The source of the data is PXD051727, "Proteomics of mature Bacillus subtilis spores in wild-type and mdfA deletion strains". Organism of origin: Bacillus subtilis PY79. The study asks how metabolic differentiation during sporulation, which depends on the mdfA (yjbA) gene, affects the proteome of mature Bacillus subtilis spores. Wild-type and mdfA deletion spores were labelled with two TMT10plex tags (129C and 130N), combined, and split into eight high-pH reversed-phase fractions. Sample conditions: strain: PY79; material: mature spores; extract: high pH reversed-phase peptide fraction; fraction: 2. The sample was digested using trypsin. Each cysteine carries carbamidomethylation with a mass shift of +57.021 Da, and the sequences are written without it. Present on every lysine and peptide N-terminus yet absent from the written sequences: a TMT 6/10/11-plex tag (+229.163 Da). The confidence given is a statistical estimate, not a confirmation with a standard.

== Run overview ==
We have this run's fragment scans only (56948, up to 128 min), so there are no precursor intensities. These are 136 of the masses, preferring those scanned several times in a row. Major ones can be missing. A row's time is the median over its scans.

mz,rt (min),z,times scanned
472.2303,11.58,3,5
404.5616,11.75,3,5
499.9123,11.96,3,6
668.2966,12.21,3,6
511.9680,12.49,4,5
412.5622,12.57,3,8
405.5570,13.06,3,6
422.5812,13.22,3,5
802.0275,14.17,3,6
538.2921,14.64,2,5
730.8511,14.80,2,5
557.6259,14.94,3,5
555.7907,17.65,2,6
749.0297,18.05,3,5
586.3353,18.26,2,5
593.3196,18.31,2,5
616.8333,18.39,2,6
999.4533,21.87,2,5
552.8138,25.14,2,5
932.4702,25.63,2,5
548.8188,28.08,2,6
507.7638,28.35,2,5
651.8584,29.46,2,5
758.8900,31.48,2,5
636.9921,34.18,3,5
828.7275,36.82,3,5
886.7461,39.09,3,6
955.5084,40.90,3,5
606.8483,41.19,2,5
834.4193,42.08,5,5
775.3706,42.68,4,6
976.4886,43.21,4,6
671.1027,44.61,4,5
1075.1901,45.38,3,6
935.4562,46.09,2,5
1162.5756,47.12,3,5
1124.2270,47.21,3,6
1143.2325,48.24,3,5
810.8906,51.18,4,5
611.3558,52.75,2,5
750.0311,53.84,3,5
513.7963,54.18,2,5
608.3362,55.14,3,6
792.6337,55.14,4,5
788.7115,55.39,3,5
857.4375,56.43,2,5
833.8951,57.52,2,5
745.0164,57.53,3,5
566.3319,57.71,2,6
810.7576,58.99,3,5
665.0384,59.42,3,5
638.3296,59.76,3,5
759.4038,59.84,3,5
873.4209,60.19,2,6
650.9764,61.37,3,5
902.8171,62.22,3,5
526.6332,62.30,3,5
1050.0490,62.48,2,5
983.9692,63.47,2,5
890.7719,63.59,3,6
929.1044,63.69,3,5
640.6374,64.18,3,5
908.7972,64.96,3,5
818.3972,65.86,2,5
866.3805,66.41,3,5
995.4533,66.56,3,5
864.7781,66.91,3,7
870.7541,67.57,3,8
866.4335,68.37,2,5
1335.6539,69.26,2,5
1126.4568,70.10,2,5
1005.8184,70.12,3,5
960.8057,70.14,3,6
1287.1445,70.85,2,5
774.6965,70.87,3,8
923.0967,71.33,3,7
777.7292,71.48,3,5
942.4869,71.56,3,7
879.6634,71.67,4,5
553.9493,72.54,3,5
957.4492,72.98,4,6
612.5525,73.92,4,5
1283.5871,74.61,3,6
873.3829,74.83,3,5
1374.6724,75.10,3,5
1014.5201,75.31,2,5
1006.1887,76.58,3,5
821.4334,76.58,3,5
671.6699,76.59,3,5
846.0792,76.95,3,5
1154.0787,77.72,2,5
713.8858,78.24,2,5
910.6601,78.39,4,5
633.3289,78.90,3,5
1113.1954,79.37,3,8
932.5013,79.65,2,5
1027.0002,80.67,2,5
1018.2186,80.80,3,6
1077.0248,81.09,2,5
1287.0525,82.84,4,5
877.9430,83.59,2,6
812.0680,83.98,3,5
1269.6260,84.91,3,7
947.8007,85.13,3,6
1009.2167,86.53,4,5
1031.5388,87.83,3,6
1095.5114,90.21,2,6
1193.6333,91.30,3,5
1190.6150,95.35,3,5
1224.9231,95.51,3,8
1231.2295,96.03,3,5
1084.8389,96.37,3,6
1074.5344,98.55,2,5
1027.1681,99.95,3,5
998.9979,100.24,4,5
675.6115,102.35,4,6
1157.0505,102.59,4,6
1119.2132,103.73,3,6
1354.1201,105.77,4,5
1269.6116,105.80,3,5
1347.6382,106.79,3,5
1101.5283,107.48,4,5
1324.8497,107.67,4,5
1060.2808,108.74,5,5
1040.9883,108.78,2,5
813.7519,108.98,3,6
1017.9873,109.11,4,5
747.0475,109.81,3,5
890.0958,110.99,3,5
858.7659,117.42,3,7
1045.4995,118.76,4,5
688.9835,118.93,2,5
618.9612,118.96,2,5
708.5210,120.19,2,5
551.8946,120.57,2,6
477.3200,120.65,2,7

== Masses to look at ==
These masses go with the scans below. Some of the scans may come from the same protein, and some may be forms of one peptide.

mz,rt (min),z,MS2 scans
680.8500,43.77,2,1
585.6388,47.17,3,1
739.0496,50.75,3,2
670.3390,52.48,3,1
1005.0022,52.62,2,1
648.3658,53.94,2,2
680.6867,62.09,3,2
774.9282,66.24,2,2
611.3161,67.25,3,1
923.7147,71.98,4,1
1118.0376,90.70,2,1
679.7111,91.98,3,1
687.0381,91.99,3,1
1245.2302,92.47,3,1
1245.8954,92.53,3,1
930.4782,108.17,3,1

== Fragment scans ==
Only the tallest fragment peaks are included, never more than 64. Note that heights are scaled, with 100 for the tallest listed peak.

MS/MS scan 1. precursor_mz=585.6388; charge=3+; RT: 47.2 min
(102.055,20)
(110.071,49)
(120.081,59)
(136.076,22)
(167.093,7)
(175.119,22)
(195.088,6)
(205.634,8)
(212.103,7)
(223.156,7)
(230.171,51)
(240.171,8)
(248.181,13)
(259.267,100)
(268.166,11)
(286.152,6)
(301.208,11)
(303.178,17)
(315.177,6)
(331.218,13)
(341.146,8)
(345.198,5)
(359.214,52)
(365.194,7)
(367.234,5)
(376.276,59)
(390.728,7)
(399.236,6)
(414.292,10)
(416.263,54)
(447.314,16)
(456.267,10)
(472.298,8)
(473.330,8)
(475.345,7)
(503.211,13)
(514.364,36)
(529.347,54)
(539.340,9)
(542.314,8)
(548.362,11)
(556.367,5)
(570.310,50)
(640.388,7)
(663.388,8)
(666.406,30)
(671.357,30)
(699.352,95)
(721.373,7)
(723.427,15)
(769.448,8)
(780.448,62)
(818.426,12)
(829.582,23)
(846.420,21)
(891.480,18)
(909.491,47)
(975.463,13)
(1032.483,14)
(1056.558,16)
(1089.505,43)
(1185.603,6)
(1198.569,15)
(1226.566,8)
Possible identities:
  EPNEFEGGHILGAR (confidence 0.99)
Protein: Uncharacterized protein YqhL (yqhL, P54510)
Identified fragments: 102.055 is Imm-E, 110.071 is Imm-H, 120.081 is Imm-F, 167.093 is internal GH-CO, 175.119 is y1, 195.088 is internal GH, 212.103 is internal PN, 230.171 is tag ion, 286.152 is y3-NH3, 303.178 is y3, 331.218 is a1, 341.146 is internal PNE, 359.214 is b1, 365.194 is internal GGHI, 390.728 is y8^2+, 399.236 is y4-NH3, 416.263 is y4, 456.267 is b2, 529.347 is y5, 542.314 is a3, 570.310 is b3, 666.406 is y6, 671.357 is a4, 699.352 is b4, 723.427 is y7, 780.448 is y8, 818.426 is a5, 846.420 is b5, 891.480 is y9-H2O, 909.491 is y9, 975.463 is b6, 1032.483 is b7, 1056.558 is y10, 1089.505 is b8, 1185.603 is y11, 1198.569 is a9, 1226.566 is b9

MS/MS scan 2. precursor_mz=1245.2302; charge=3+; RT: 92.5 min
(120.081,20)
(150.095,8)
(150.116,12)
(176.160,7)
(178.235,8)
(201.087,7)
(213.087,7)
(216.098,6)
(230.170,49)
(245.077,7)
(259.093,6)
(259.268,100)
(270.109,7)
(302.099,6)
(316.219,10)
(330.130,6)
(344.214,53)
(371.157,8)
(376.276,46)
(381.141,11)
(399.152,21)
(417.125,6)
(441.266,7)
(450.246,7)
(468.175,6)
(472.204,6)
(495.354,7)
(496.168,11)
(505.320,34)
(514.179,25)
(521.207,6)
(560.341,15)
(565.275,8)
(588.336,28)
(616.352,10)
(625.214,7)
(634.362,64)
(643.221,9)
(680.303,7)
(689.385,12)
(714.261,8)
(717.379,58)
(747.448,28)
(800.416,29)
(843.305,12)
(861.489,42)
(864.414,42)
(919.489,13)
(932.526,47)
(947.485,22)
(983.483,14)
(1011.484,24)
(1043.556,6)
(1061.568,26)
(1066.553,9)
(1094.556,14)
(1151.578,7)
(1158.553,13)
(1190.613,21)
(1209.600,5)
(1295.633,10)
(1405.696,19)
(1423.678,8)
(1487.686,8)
Possible identities:
  NPFEM(ox)FFGGSQPNGEDEAESQEEANIEEK (confidence 0.99)
Protein: ATP-dependent protease ATPase subunit ClpY (clpY, P39778)
Identified fragments: 120.081 is Imm-F, 201.087 is internal EA, 216.098 is internal SQ, 230.170 is tag ion, 245.077 is internal ED, 259.093 is internal EE, 302.099 is internal GED, 316.219 is a1, 330.130 is internal EAE, 344.214 is b1, 376.276 is y1, 441.266 is b2, 505.320 is y2, 521.207 is internal PFEM(ox), 560.341 is a3, 588.336 is b3, 616.352 is y3-H2O, 634.362 is y3, 689.385 is a4, 717.379 is b4, 747.448 is y4, 800.416 is b5-CH4SO, 861.489 is y5, 864.414 is b5, 932.526 is y6, 947.485 is b6-CH4SO, 983.483 is a6, 1011.484 is b6, 1043.556 is y7-H2O, 1061.568 is y7, 1094.556 is b7-CH4SO, 1151.578 is b8-CH4SO, 1158.553 is b7, 1190.613 is y8, 1295.633 is b10-CH4SO, 1405.696 is y10, 1423.678 is b11-CH4SO, 1487.686 is b11

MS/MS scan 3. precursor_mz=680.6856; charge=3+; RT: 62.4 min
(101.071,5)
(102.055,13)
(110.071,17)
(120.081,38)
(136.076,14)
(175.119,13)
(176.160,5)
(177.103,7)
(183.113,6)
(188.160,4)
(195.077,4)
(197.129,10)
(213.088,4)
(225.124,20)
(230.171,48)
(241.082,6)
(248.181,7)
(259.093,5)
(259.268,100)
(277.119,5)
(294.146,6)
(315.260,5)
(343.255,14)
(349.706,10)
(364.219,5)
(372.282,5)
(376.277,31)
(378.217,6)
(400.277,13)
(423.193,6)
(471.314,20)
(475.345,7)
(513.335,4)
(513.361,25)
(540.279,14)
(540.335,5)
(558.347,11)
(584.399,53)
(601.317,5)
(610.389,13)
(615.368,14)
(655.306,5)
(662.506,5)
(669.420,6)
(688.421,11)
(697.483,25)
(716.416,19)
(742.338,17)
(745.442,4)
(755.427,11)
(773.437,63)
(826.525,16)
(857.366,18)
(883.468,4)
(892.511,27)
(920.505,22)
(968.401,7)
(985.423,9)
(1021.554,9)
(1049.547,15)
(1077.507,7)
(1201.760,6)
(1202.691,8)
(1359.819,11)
Possible identities:
  GILALETQQN(deam)SDTTYR (confidence 0.98)
Protein: Mannose-6-phosphate isomerase ManA (manA, O31646)
Identified fragments: 101.071 is Imm-Q, 102.055 is Imm-E, 136.076 is Imm-Y, 175.119 is y1, 230.171 is tag ion, 372.282 is a2, 400.277 is b2, 513.361 is b3, 540.279 is y4, 584.399 is b4, 655.306 is y5, 697.483 is b5, 742.338 is y6, 826.525 is b6, 857.366 is y7, 968.401 is y8-NH3, 985.423 is y8

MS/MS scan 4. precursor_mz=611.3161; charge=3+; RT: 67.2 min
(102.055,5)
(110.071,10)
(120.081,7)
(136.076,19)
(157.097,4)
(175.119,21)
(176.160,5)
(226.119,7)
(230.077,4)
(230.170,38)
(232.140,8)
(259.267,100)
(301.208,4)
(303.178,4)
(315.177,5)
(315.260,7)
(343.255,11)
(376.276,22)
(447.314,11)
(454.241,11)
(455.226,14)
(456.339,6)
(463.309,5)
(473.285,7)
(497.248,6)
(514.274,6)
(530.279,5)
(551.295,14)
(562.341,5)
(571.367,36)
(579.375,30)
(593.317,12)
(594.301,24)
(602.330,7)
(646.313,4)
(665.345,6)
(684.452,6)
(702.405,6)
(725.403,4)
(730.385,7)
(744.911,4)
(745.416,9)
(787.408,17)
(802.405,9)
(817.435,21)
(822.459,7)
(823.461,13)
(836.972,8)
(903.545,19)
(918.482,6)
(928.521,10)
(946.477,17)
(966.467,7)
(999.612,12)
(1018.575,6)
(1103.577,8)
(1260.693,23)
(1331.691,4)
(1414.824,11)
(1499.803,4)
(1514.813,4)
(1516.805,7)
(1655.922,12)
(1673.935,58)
Possible identities:
  LIDMDEVGQEAVQR (confidence 0.99)
Protein: ATP-dependent protease ATPase subunit ClpY (clpY, P39778)
Identified fragments: 102.055 is Imm-E, 175.119 is y1, 230.170 is tag ion, 303.178 is y2, 315.260 is a1, 343.255 is b1, 456.339 is b2, 473.285 is y4, 571.367 is b3, 602.330 is y5, 702.405 is b4, 730.385 is y6, 787.408 is y7, 817.435 is b5, 918.482 is a6, 946.477 is b6
Likely co-fragmented peptide: LLDLEDEKIER/3 at m/z 611.03, with 684.452 is b4, 903.545 is y5, 928.521 is b6, 1018.575 is y6, 1414.824 is b8

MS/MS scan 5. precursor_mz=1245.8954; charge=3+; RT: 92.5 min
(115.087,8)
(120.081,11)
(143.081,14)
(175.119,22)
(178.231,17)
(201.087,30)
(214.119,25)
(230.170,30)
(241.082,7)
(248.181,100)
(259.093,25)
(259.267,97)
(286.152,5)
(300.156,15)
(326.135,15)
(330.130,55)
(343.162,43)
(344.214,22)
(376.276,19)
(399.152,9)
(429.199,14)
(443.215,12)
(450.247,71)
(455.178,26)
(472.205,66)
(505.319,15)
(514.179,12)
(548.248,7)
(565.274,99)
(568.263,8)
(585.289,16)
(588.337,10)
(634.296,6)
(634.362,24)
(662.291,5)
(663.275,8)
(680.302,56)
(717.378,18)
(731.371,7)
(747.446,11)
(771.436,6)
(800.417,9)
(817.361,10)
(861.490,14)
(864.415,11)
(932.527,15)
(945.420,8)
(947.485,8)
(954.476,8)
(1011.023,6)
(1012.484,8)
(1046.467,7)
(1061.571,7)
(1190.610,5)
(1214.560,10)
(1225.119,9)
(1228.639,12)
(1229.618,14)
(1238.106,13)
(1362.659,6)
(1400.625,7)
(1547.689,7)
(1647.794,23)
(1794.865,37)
Possible identities:
  NPFEM(ox)FFGGSQ(deam)PNGEDEAESQEEANIEEK isolated at M+1 (confidence 0.30)
  NPFEM(ox)FFGGSQPNGEDEAESQ(deam)EEANIEEK isolated at M+1 (confidence 0.30)
  NPFEM(ox)FFGGSQPN(deam)GEDEAESQ(deam)EEANIEEK (confidence 0.15)
  NPFEM(ox)FFGGSQ(deam)PN(deam)GEDEAESQEEANIEEK (confidence 0.15)
Protein: ATP-dependent protease ATPase subunit ClpY (clpY, P39778)
Identified fragments (first sequence): 120.081 is Imm-F, 230.170 is tag ion, 344.214 is b1, 376.276 is y1, 505.319 is y2, 588.337 is b3, 634.362 is y3, 717.378 is b4, 747.446 is y4, 800.417 is b5-CH4SO, 861.490 is y5, 864.415 is b5, 932.527 is y6, 947.485 is b6-CH4SO, 1061.571 is y7, 1190.610 is y8

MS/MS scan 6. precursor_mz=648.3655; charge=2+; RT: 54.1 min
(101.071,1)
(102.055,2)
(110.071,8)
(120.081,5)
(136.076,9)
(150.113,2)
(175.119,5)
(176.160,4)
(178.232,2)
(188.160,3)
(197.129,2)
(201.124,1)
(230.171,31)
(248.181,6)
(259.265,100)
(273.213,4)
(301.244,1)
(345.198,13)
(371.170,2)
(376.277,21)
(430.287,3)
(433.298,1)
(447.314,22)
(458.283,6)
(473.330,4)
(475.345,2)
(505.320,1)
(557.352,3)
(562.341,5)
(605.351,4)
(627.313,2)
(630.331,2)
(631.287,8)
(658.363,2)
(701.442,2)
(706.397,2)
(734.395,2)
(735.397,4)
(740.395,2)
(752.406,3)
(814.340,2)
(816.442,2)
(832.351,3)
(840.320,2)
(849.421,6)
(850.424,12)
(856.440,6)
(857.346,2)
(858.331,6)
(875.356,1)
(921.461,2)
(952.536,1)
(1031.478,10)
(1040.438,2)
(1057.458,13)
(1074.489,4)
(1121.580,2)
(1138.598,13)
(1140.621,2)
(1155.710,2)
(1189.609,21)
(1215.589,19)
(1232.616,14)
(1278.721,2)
Possible identities:
  LDFEDAK (confidence 0.95)
Protein: Rha family transcriptional regulator (QL281_22555, A0AAQ3ENL2)
Identified fragments: 102.055 is Imm-E, 120.081 is Imm-F, 230.171 is tag ion, 376.277 is y1, 430.287 is a2, 447.314 is y2, 458.283 is b2, 562.341 is y3, 605.351 is b3, 706.397 is a4, 734.395 is b4, 849.421 is b5

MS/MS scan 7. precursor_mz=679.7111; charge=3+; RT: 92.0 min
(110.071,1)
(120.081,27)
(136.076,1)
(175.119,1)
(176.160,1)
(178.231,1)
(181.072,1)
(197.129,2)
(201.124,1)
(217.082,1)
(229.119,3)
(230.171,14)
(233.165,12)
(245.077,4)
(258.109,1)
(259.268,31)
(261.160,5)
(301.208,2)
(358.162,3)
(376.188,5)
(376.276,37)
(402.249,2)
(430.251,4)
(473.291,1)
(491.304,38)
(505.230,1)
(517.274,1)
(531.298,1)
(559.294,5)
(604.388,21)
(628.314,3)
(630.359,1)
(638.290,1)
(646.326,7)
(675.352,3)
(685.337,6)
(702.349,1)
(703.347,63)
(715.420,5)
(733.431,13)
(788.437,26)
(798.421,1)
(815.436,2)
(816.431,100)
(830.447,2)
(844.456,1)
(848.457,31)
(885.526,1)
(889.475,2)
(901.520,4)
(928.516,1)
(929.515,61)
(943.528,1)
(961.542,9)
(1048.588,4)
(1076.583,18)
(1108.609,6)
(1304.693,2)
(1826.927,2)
Possible identities:
  AEESGIIFIDEIDK (confidence 0.99)
Protein: ATP-dependent protease ATPase subunit ClpY (clpY, P39778)
Identified fragments: 120.081 is Imm-F, 201.124 is internal ID-CO, 217.082 is internal ES, 229.119 is internal ID, 230.171 is tag ion, 233.165 is internal IF-CO, 245.077 is internal DE, 261.160 is internal IF, 301.208 is b1, 358.162 is internal IDE, 376.188 is internal FID, 376.276 is y1, 430.251 is b2, 473.291 is y2-H2O, 491.304 is y2, 505.230 is internal FIDE, 531.298 is a3, 559.294 is b3, 604.388 is y3, 628.314 is b4-H2O, 646.326 is b4, 675.352 is a5, 685.337 is b5-H2O, 703.347 is b5, 715.420 is y4-H2O, 733.431 is y4, 788.437 is a6, 798.421 is b6-H2O, 816.431 is b6, 830.447 is y5-H2O, 848.457 is y5, 901.520 is a7, 929.515 is b7, 943.528 is y6-H2O, 961.542 is y6, 1048.588 is a8, 1076.583 is b8, 1108.609 is y7, 1304.693 is b10

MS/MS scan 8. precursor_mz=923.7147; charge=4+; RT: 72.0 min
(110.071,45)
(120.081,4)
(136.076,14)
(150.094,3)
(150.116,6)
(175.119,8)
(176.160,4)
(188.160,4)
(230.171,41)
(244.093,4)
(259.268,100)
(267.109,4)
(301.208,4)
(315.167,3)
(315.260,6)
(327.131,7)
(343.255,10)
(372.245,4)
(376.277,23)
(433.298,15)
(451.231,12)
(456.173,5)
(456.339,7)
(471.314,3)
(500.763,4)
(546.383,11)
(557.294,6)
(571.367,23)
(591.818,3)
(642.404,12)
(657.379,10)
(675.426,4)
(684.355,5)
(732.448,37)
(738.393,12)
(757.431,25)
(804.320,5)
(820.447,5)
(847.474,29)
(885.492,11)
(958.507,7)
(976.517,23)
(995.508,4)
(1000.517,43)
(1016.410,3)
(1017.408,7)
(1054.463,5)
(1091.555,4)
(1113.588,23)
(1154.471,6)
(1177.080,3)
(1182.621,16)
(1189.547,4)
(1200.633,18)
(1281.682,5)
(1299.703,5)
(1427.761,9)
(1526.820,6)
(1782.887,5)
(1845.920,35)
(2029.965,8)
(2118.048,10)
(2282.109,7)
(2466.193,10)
Possible identities:
  ILDADQDLSVQVHPNDEYANIHENGELGK (confidence 0.90)
Protein: Mannose-6-phosphate isomerase ManA (manA, O31646)
Identified fragments: 110.071 is Imm-H, 136.076 is Imm-Y, 230.171 is tag ion, 244.093 is internal DQ, 267.109 is internal HE, 315.167 is internal SVQ, 315.260 is a1, 327.131 is internal PND, 343.255 is b1, 376.277 is y1, 433.298 is y2, 456.173 is internal PNDE, 456.339 is b2, 546.383 is y3, 571.367 is b3, 642.404 is b4, 675.426 is y4, 732.448 is y5, 757.431 is b5, 885.492 is b6, 958.507 is y7-NH3, 995.508 is b16^2+, 1000.517 is b7, 1177.080 is b19^2+, 1182.621 is b9-H2O, 1200.633 is b9, 1281.682 is b10-H2O, 1299.703 is b10, 1427.761 is b11, 1526.820 is b12, 2282.109 is b18

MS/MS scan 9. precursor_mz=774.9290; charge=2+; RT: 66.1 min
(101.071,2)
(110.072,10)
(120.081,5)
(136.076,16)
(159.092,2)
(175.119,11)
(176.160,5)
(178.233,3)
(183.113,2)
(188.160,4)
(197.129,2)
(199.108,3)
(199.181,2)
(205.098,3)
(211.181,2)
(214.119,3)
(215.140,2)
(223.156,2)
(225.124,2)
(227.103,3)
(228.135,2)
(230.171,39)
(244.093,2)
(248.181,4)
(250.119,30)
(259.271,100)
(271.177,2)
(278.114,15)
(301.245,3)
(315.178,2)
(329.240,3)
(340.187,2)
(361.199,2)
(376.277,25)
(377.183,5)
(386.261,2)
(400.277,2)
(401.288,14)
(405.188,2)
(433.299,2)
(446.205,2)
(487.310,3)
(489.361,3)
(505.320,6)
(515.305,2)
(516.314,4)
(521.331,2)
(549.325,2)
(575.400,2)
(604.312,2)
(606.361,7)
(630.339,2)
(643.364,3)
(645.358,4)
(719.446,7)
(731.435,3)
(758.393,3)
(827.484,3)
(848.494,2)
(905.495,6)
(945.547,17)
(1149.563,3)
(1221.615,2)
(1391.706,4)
Possible identities:
  VGYGIADENLIR (confidence 0.90)
Protein: Histidinol-phosphate aminotransferase (hisC, P17731)
Identified fragments: 136.076 is Imm-Y, 175.119 is y1, 230.171 is tag ion, 271.177 is y2-NH3, 301.245 is a1, 329.240 is b1, 386.261 is b2, 401.288 is y3, 521.331 is a3, 549.325 is b3, 905.495 is b7

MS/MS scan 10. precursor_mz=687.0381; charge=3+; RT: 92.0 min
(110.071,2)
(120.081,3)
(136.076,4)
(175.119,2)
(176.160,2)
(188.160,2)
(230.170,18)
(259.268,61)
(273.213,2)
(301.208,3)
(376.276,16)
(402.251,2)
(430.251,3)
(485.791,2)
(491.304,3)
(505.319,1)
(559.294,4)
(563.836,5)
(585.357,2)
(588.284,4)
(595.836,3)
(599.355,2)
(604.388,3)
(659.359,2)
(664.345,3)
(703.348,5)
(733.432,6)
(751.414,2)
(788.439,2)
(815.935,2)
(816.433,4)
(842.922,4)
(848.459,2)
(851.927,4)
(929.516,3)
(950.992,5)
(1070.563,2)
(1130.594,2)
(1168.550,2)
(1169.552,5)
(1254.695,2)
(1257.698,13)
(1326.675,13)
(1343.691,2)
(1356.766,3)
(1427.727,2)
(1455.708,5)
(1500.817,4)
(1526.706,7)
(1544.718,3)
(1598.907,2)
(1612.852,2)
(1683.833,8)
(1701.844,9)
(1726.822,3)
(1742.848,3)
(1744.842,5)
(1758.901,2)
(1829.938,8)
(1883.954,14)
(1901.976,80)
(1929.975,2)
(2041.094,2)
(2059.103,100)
Compared with scan 7, this peptide measures about 21.98 Da heavier. Shared peaks include scan 7's b3, b5, b6, b7, y1, y2, y3 and y4. Shifted by that mass: that scan's b10 to 1326.675, y7 to 1130.594.
Possible identities:
  AEESGIIFIDEIDK, carrying a sodium ion in place of a proton (+21.982 Da) at an undetermined site (confidence 0.90)
Protein: ATP-dependent protease ATPase subunit ClpY (clpY, P39778)
Identified fragments: 120.081 is Imm-F, 230.170 is tag ion, 273.213 is a1, 301.208 is b1, 376.276 is y1, 430.251 is b2, 491.304 is y2, 559.294 is b3, 604.388 is y3, 703.348 is b5, 733.432 is y4, 788.439 is a6, 816.433 is b6, 929.516 is b7, 1130.594 is y7, 1326.675 is b10, 1356.766 is y9, 1500.817 is y11, 1683.833 is b13, 1758.901 is y13, 2059.103 is precursor

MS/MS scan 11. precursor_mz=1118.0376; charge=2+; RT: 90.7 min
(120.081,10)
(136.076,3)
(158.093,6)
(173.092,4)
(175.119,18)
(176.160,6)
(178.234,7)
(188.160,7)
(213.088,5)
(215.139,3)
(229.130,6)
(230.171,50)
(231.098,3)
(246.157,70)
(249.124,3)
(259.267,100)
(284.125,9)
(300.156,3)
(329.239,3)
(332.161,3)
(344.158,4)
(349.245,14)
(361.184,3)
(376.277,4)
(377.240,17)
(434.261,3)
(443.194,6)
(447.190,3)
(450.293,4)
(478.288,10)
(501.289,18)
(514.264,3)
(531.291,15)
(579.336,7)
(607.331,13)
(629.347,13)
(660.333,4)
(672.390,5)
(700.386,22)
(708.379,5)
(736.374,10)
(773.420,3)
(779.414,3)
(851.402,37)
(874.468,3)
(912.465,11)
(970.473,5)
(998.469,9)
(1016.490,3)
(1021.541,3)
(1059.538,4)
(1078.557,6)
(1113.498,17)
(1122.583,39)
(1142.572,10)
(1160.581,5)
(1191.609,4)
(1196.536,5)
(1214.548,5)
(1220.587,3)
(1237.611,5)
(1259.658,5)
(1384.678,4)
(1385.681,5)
Possible identities:
  FTEEDFN(deam)TFTIEGLDAR (confidence 0.99)
Protein: UPF0637 protein YktB (yktB, Q45498)
Identified fragments: 120.081 is Imm-F, 158.093 is y1-NH3, 175.119 is y1, 213.088 is internal TE-H2O, 215.139 is internal TI, 229.130 is y2-NH3, 230.171 is tag ion, 231.098 is internal TE, 246.157 is y2, 249.124 is internal TF, 300.156 is internal IEG, 344.158 is y3-NH3, 349.245 is a1, 361.184 is y3, 377.240 is b1, 450.293 is a2, 478.288 is b2, 514.264 is y5-NH3, 531.291 is y5, 579.336 is a3, 607.331 is b3, 660.333 is y6, 708.379 is a4, 736.374 is b4, 773.420 is y7, 851.402 is b5, 874.468 is y8, 970.473 is a6, 998.469 is b6, 1021.541 is y9, 1113.498 is b7, 1122.583 is y10, 1196.536 is b8-H2O, 1214.548 is b8, 1220.587 is y11-NH3, 1237.611 is y11, 1384.678 is y12, 1385.681 is y12 isotope

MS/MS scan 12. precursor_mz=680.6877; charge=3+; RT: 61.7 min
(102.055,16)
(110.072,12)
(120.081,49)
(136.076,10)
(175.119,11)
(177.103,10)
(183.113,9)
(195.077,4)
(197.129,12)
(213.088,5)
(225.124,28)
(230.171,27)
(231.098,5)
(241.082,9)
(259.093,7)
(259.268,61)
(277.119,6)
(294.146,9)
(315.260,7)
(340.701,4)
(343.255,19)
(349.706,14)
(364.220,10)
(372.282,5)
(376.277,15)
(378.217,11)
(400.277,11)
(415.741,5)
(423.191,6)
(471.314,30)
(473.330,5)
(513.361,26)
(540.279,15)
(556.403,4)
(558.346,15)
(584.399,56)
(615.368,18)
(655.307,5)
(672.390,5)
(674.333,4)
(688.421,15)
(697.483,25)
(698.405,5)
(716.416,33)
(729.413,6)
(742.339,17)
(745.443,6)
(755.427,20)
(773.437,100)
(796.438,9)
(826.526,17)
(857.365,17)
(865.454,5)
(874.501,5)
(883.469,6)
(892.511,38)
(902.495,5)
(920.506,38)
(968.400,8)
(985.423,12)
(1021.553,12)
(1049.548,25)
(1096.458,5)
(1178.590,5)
The same precursor as scan 3. The peaks in common include that scan's b5, b6, y1, y4, y5, y6, y7 and y8.
Possible identities:
  GILALETQQN(deam)SDTTYR (confidence 0.98)
Protein: Mannose-6-phosphate isomerase ManA (manA, O31646)
Identified fragments: 102.055 is Imm-E, 136.076 is Imm-Y, 175.119 is y1, 230.171 is tag ion, 372.282 is a2, 400.277 is b2, 513.361 is b3, 540.279 is y4, 556.403 is a4, 584.399 is b4, 655.307 is y5, 697.483 is b5, 742.339 is y6, 826.526 is b6, 857.365 is y7, 968.400 is y8-NH3, 985.423 is y8, 1096.458 is y9-NH3

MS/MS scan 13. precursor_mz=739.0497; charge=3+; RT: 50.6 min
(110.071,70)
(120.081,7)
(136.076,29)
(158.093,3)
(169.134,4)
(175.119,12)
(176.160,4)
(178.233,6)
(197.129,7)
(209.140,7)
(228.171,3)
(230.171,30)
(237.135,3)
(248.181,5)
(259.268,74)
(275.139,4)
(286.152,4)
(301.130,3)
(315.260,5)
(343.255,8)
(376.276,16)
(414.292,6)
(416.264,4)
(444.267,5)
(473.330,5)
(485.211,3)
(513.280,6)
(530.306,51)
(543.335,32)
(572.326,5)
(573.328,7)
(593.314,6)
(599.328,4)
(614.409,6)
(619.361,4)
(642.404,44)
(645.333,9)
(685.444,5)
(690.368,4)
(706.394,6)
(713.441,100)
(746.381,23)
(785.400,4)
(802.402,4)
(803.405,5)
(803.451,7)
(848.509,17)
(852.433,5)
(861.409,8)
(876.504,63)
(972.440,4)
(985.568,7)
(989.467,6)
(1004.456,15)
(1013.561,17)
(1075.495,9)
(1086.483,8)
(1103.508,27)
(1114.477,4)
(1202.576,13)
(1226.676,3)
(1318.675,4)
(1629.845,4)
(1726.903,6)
Possible identities:
  IAEVAYHVNQDTDNIGAR (confidence 0.99)
Protein: ATP-dependent protease ATPase subunit ClpY (clpY, P39778)
Identified fragments: 110.071 is Imm-H, 136.076 is Imm-Y, 158.093 is y1-NH3, 175.119 is y1, 209.140 is internal HV-CO, 230.171 is tag ion, 237.135 is internal HV, 286.152 is y3-NH3, 301.130 is internal YH, 315.260 is a1, 343.255 is b1, 414.292 is b2, 416.264 is y4, 513.280 is y5-NH3, 530.306 is y5, 543.335 is b3, 614.409 is a4, 642.404 is b4, 645.333 is y6, 685.444 is a5, 713.441 is b5, 746.381 is y7, 848.509 is a6, 861.409 is y8, 876.504 is b6, 972.440 is y9-NH3, 985.568 is a7, 989.467 is y9, 1013.561 is b7, 1086.483 is y10-NH3, 1103.508 is y10, 1202.576 is y11, 1226.676 is b9

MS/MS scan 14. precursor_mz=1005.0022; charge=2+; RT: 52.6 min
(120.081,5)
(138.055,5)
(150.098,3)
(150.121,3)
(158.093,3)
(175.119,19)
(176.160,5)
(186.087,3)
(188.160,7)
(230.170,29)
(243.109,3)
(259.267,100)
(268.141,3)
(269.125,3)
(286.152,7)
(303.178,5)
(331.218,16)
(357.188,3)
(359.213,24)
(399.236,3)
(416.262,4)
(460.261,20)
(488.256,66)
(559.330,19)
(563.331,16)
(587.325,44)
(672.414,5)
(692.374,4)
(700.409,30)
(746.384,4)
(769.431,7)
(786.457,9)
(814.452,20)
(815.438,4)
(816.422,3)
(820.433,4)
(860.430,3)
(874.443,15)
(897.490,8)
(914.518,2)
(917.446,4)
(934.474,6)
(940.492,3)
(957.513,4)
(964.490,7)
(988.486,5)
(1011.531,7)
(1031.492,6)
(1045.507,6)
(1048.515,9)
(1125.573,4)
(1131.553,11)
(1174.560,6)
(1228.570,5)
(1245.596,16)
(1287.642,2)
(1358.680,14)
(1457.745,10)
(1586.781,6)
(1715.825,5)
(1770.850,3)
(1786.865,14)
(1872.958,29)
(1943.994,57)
Possible identities:
  EEVLNM(ox)NNQEFLQR (confidence 0.99)
Protein: UPF0637 protein YktB (yktB, Q45498)
Identified fragments: 120.081 is Imm-F, 158.093 is y1-NH3, 175.119 is y1, 230.170 is tag ion, 243.109 is internal NQ, 286.152 is y2-NH3, 303.178 is y2, 331.218 is a1, 359.213 is b1, 399.236 is y3-NH3, 416.262 is y3, 460.261 is a2, 488.256 is b2, 559.330 is a3, 563.331 is y4, 587.325 is b3, 672.414 is a4, 692.374 is y5, 700.409 is b4, 786.457 is a5, 814.452 is b5, 820.433 is y6, 897.490 is b6-CH4SO, 917.446 is y7-NH3, 934.474 is y7, 1011.531 is b7-CH4SO, 1031.492 is y8-NH3, 1048.515 is y8, 1125.573 is b8-CH4SO, 1131.553 is y9-CH4SO, 1245.596 is y10-CH4SO, 1358.680 is y11-CH4SO, 1457.745 is y12-CH4SO

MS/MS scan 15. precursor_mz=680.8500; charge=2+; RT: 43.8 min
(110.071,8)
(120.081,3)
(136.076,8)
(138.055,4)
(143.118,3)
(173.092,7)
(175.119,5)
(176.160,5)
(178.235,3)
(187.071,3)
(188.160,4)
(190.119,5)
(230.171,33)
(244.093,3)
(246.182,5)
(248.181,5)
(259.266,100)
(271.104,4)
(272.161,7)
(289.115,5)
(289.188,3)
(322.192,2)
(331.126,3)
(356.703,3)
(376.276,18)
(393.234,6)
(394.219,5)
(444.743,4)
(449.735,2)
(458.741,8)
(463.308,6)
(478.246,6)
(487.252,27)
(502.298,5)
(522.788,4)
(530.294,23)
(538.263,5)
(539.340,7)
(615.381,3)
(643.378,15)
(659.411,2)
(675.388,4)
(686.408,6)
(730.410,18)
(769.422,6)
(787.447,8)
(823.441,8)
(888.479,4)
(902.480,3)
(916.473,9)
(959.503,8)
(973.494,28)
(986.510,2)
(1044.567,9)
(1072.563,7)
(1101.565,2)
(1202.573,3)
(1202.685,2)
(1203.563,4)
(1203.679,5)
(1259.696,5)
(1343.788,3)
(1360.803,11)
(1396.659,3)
Possible identities:
  TYTLDYAER (confidence 0.90)
Protein: Putative formate dehydrogenase YrhE (yrhE, Q795Y4)
Identified fragments: 136.076 is Imm-Y, 175.119 is y1, 230.171 is tag ion, 538.263 is y4, 823.441 is b5, 986.510 is b6

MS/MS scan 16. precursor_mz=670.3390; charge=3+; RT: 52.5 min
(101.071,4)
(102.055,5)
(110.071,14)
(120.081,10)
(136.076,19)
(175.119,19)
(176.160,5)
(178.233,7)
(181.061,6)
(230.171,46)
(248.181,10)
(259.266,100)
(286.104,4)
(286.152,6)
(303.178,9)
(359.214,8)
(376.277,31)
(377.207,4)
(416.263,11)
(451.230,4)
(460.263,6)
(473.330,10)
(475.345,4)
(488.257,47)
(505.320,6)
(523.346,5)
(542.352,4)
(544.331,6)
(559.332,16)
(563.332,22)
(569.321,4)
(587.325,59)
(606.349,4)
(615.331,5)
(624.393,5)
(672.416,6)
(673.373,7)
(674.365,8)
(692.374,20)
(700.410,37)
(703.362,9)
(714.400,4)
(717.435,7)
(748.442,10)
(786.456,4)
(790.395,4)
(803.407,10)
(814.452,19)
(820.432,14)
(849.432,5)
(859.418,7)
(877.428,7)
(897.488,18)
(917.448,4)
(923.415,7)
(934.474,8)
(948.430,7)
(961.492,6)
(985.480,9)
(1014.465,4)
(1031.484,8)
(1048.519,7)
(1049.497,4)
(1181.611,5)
The same neutral mass as scan 14, at another charge and at about the same time. Shared peaks include that scan's y1, y2, y3, y4, y5, y6, y7 and y8.
Possible identities:
  EEVLNM(ox)NNQEFLQR (confidence 0.99)
Protein: UPF0637 protein YktB (yktB, Q45498)
Identified fragments: 101.071 is Imm-Q, 102.055 is Imm-E, 120.081 is Imm-F, 175.119 is y1, 230.171 is tag ion, 286.152 is y2-NH3, 303.178 is y2, 359.214 is b1, 416.263 is y3, 460.263 is a2, 488.257 is b2, 559.332 is a3, 563.332 is y4, 587.325 is b3, 672.416 is a4, 674.365 is y5-H2O, 692.374 is y5, 700.410 is b4, 786.456 is a5, 803.407 is y6-NH3, 814.452 is b5, 820.432 is y6, 897.488 is b6-CH4SO, 917.448 is y7-NH3, 934.474 is y7, 961.492 is b6, 1031.484 is y8-NH3, 1048.519 is y8

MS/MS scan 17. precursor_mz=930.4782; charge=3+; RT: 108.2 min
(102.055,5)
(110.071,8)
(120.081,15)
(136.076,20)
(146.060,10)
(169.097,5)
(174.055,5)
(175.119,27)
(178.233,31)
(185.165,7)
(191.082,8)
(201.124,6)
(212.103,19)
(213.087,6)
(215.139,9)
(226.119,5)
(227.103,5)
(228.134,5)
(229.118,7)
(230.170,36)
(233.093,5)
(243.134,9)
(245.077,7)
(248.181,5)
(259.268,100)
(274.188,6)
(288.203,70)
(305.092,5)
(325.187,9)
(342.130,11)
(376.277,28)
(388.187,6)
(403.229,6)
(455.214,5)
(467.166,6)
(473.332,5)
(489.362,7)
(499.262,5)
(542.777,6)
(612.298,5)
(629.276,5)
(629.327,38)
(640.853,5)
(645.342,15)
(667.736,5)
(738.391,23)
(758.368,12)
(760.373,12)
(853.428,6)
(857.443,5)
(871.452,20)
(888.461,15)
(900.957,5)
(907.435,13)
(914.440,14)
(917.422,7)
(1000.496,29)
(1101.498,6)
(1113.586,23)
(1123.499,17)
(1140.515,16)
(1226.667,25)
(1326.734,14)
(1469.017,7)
Possible identities: unidentified

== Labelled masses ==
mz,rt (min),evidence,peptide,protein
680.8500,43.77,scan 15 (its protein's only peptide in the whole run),TYTLDYAER,yrhE (rests on one peptide)
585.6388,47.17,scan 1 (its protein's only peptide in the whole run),EPNEFEGGHILGAR,yqhL (rests on one peptide)
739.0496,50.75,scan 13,IAEVAYHVNQDTDNIGAR,clpY
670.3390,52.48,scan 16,EEVLNM(ox)NNQEFLQR,yktB
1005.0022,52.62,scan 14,EEVLNM(ox)NNQEFLQR,yktB
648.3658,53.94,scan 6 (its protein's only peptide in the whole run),LDFEDAK,Rha family transcriptional regulator (A0AAQ3ENL2) (rests on one peptide)
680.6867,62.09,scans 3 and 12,GILALETQQN(deam)SDTTYR,manA
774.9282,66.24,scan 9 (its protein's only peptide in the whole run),VGYGIADENLIR,hisC (rests on one peptide)
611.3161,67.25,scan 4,LIDMDEVGQEAVQR,clpY
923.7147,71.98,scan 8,ILDADQDLSVQVHPNDEYANIHENGELGK,manA
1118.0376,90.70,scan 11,FTEEDFN(deam)TFTIEGLDAR,yktB
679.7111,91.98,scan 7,AEESGIIFIDEIDK,clpY
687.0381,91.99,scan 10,"AEESGIIFIDEIDK plus a sodium ion in place of a proton (+21.982 Da), site not determined",clpY
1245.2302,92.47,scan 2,NPFEM(ox)FFGGSQPNGEDEAESQEEANIEEK,clpY
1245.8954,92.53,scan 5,NPFEM(ox)FFGGSQ(deam)PNGEDEAESQEEANIEEK isolated at M+1 (modification uncertain),clpY
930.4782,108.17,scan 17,unknown,-

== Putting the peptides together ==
- Scans 2, 4, 5, 7, 10 and 13: 4 peptides of ATP-dependent protease ATPase subunit ClpY (clpY, P39778). These scans cover residues 149-177, 256-283 and 400-417 of its 467 residues.
- Scans 3, 8 and 12: 2 peptides of Mannose-6-phosphate isomerase ManA (manA, O31646). These scans cover residues 85-113 and 177-192 of its 315 residues.
- Scans 11, 14 and 16: 2 peptides of UPF0637 protein YktB (yktB, Q45498). These scans cover residues 6-22 and 178-191 of its 212 residues.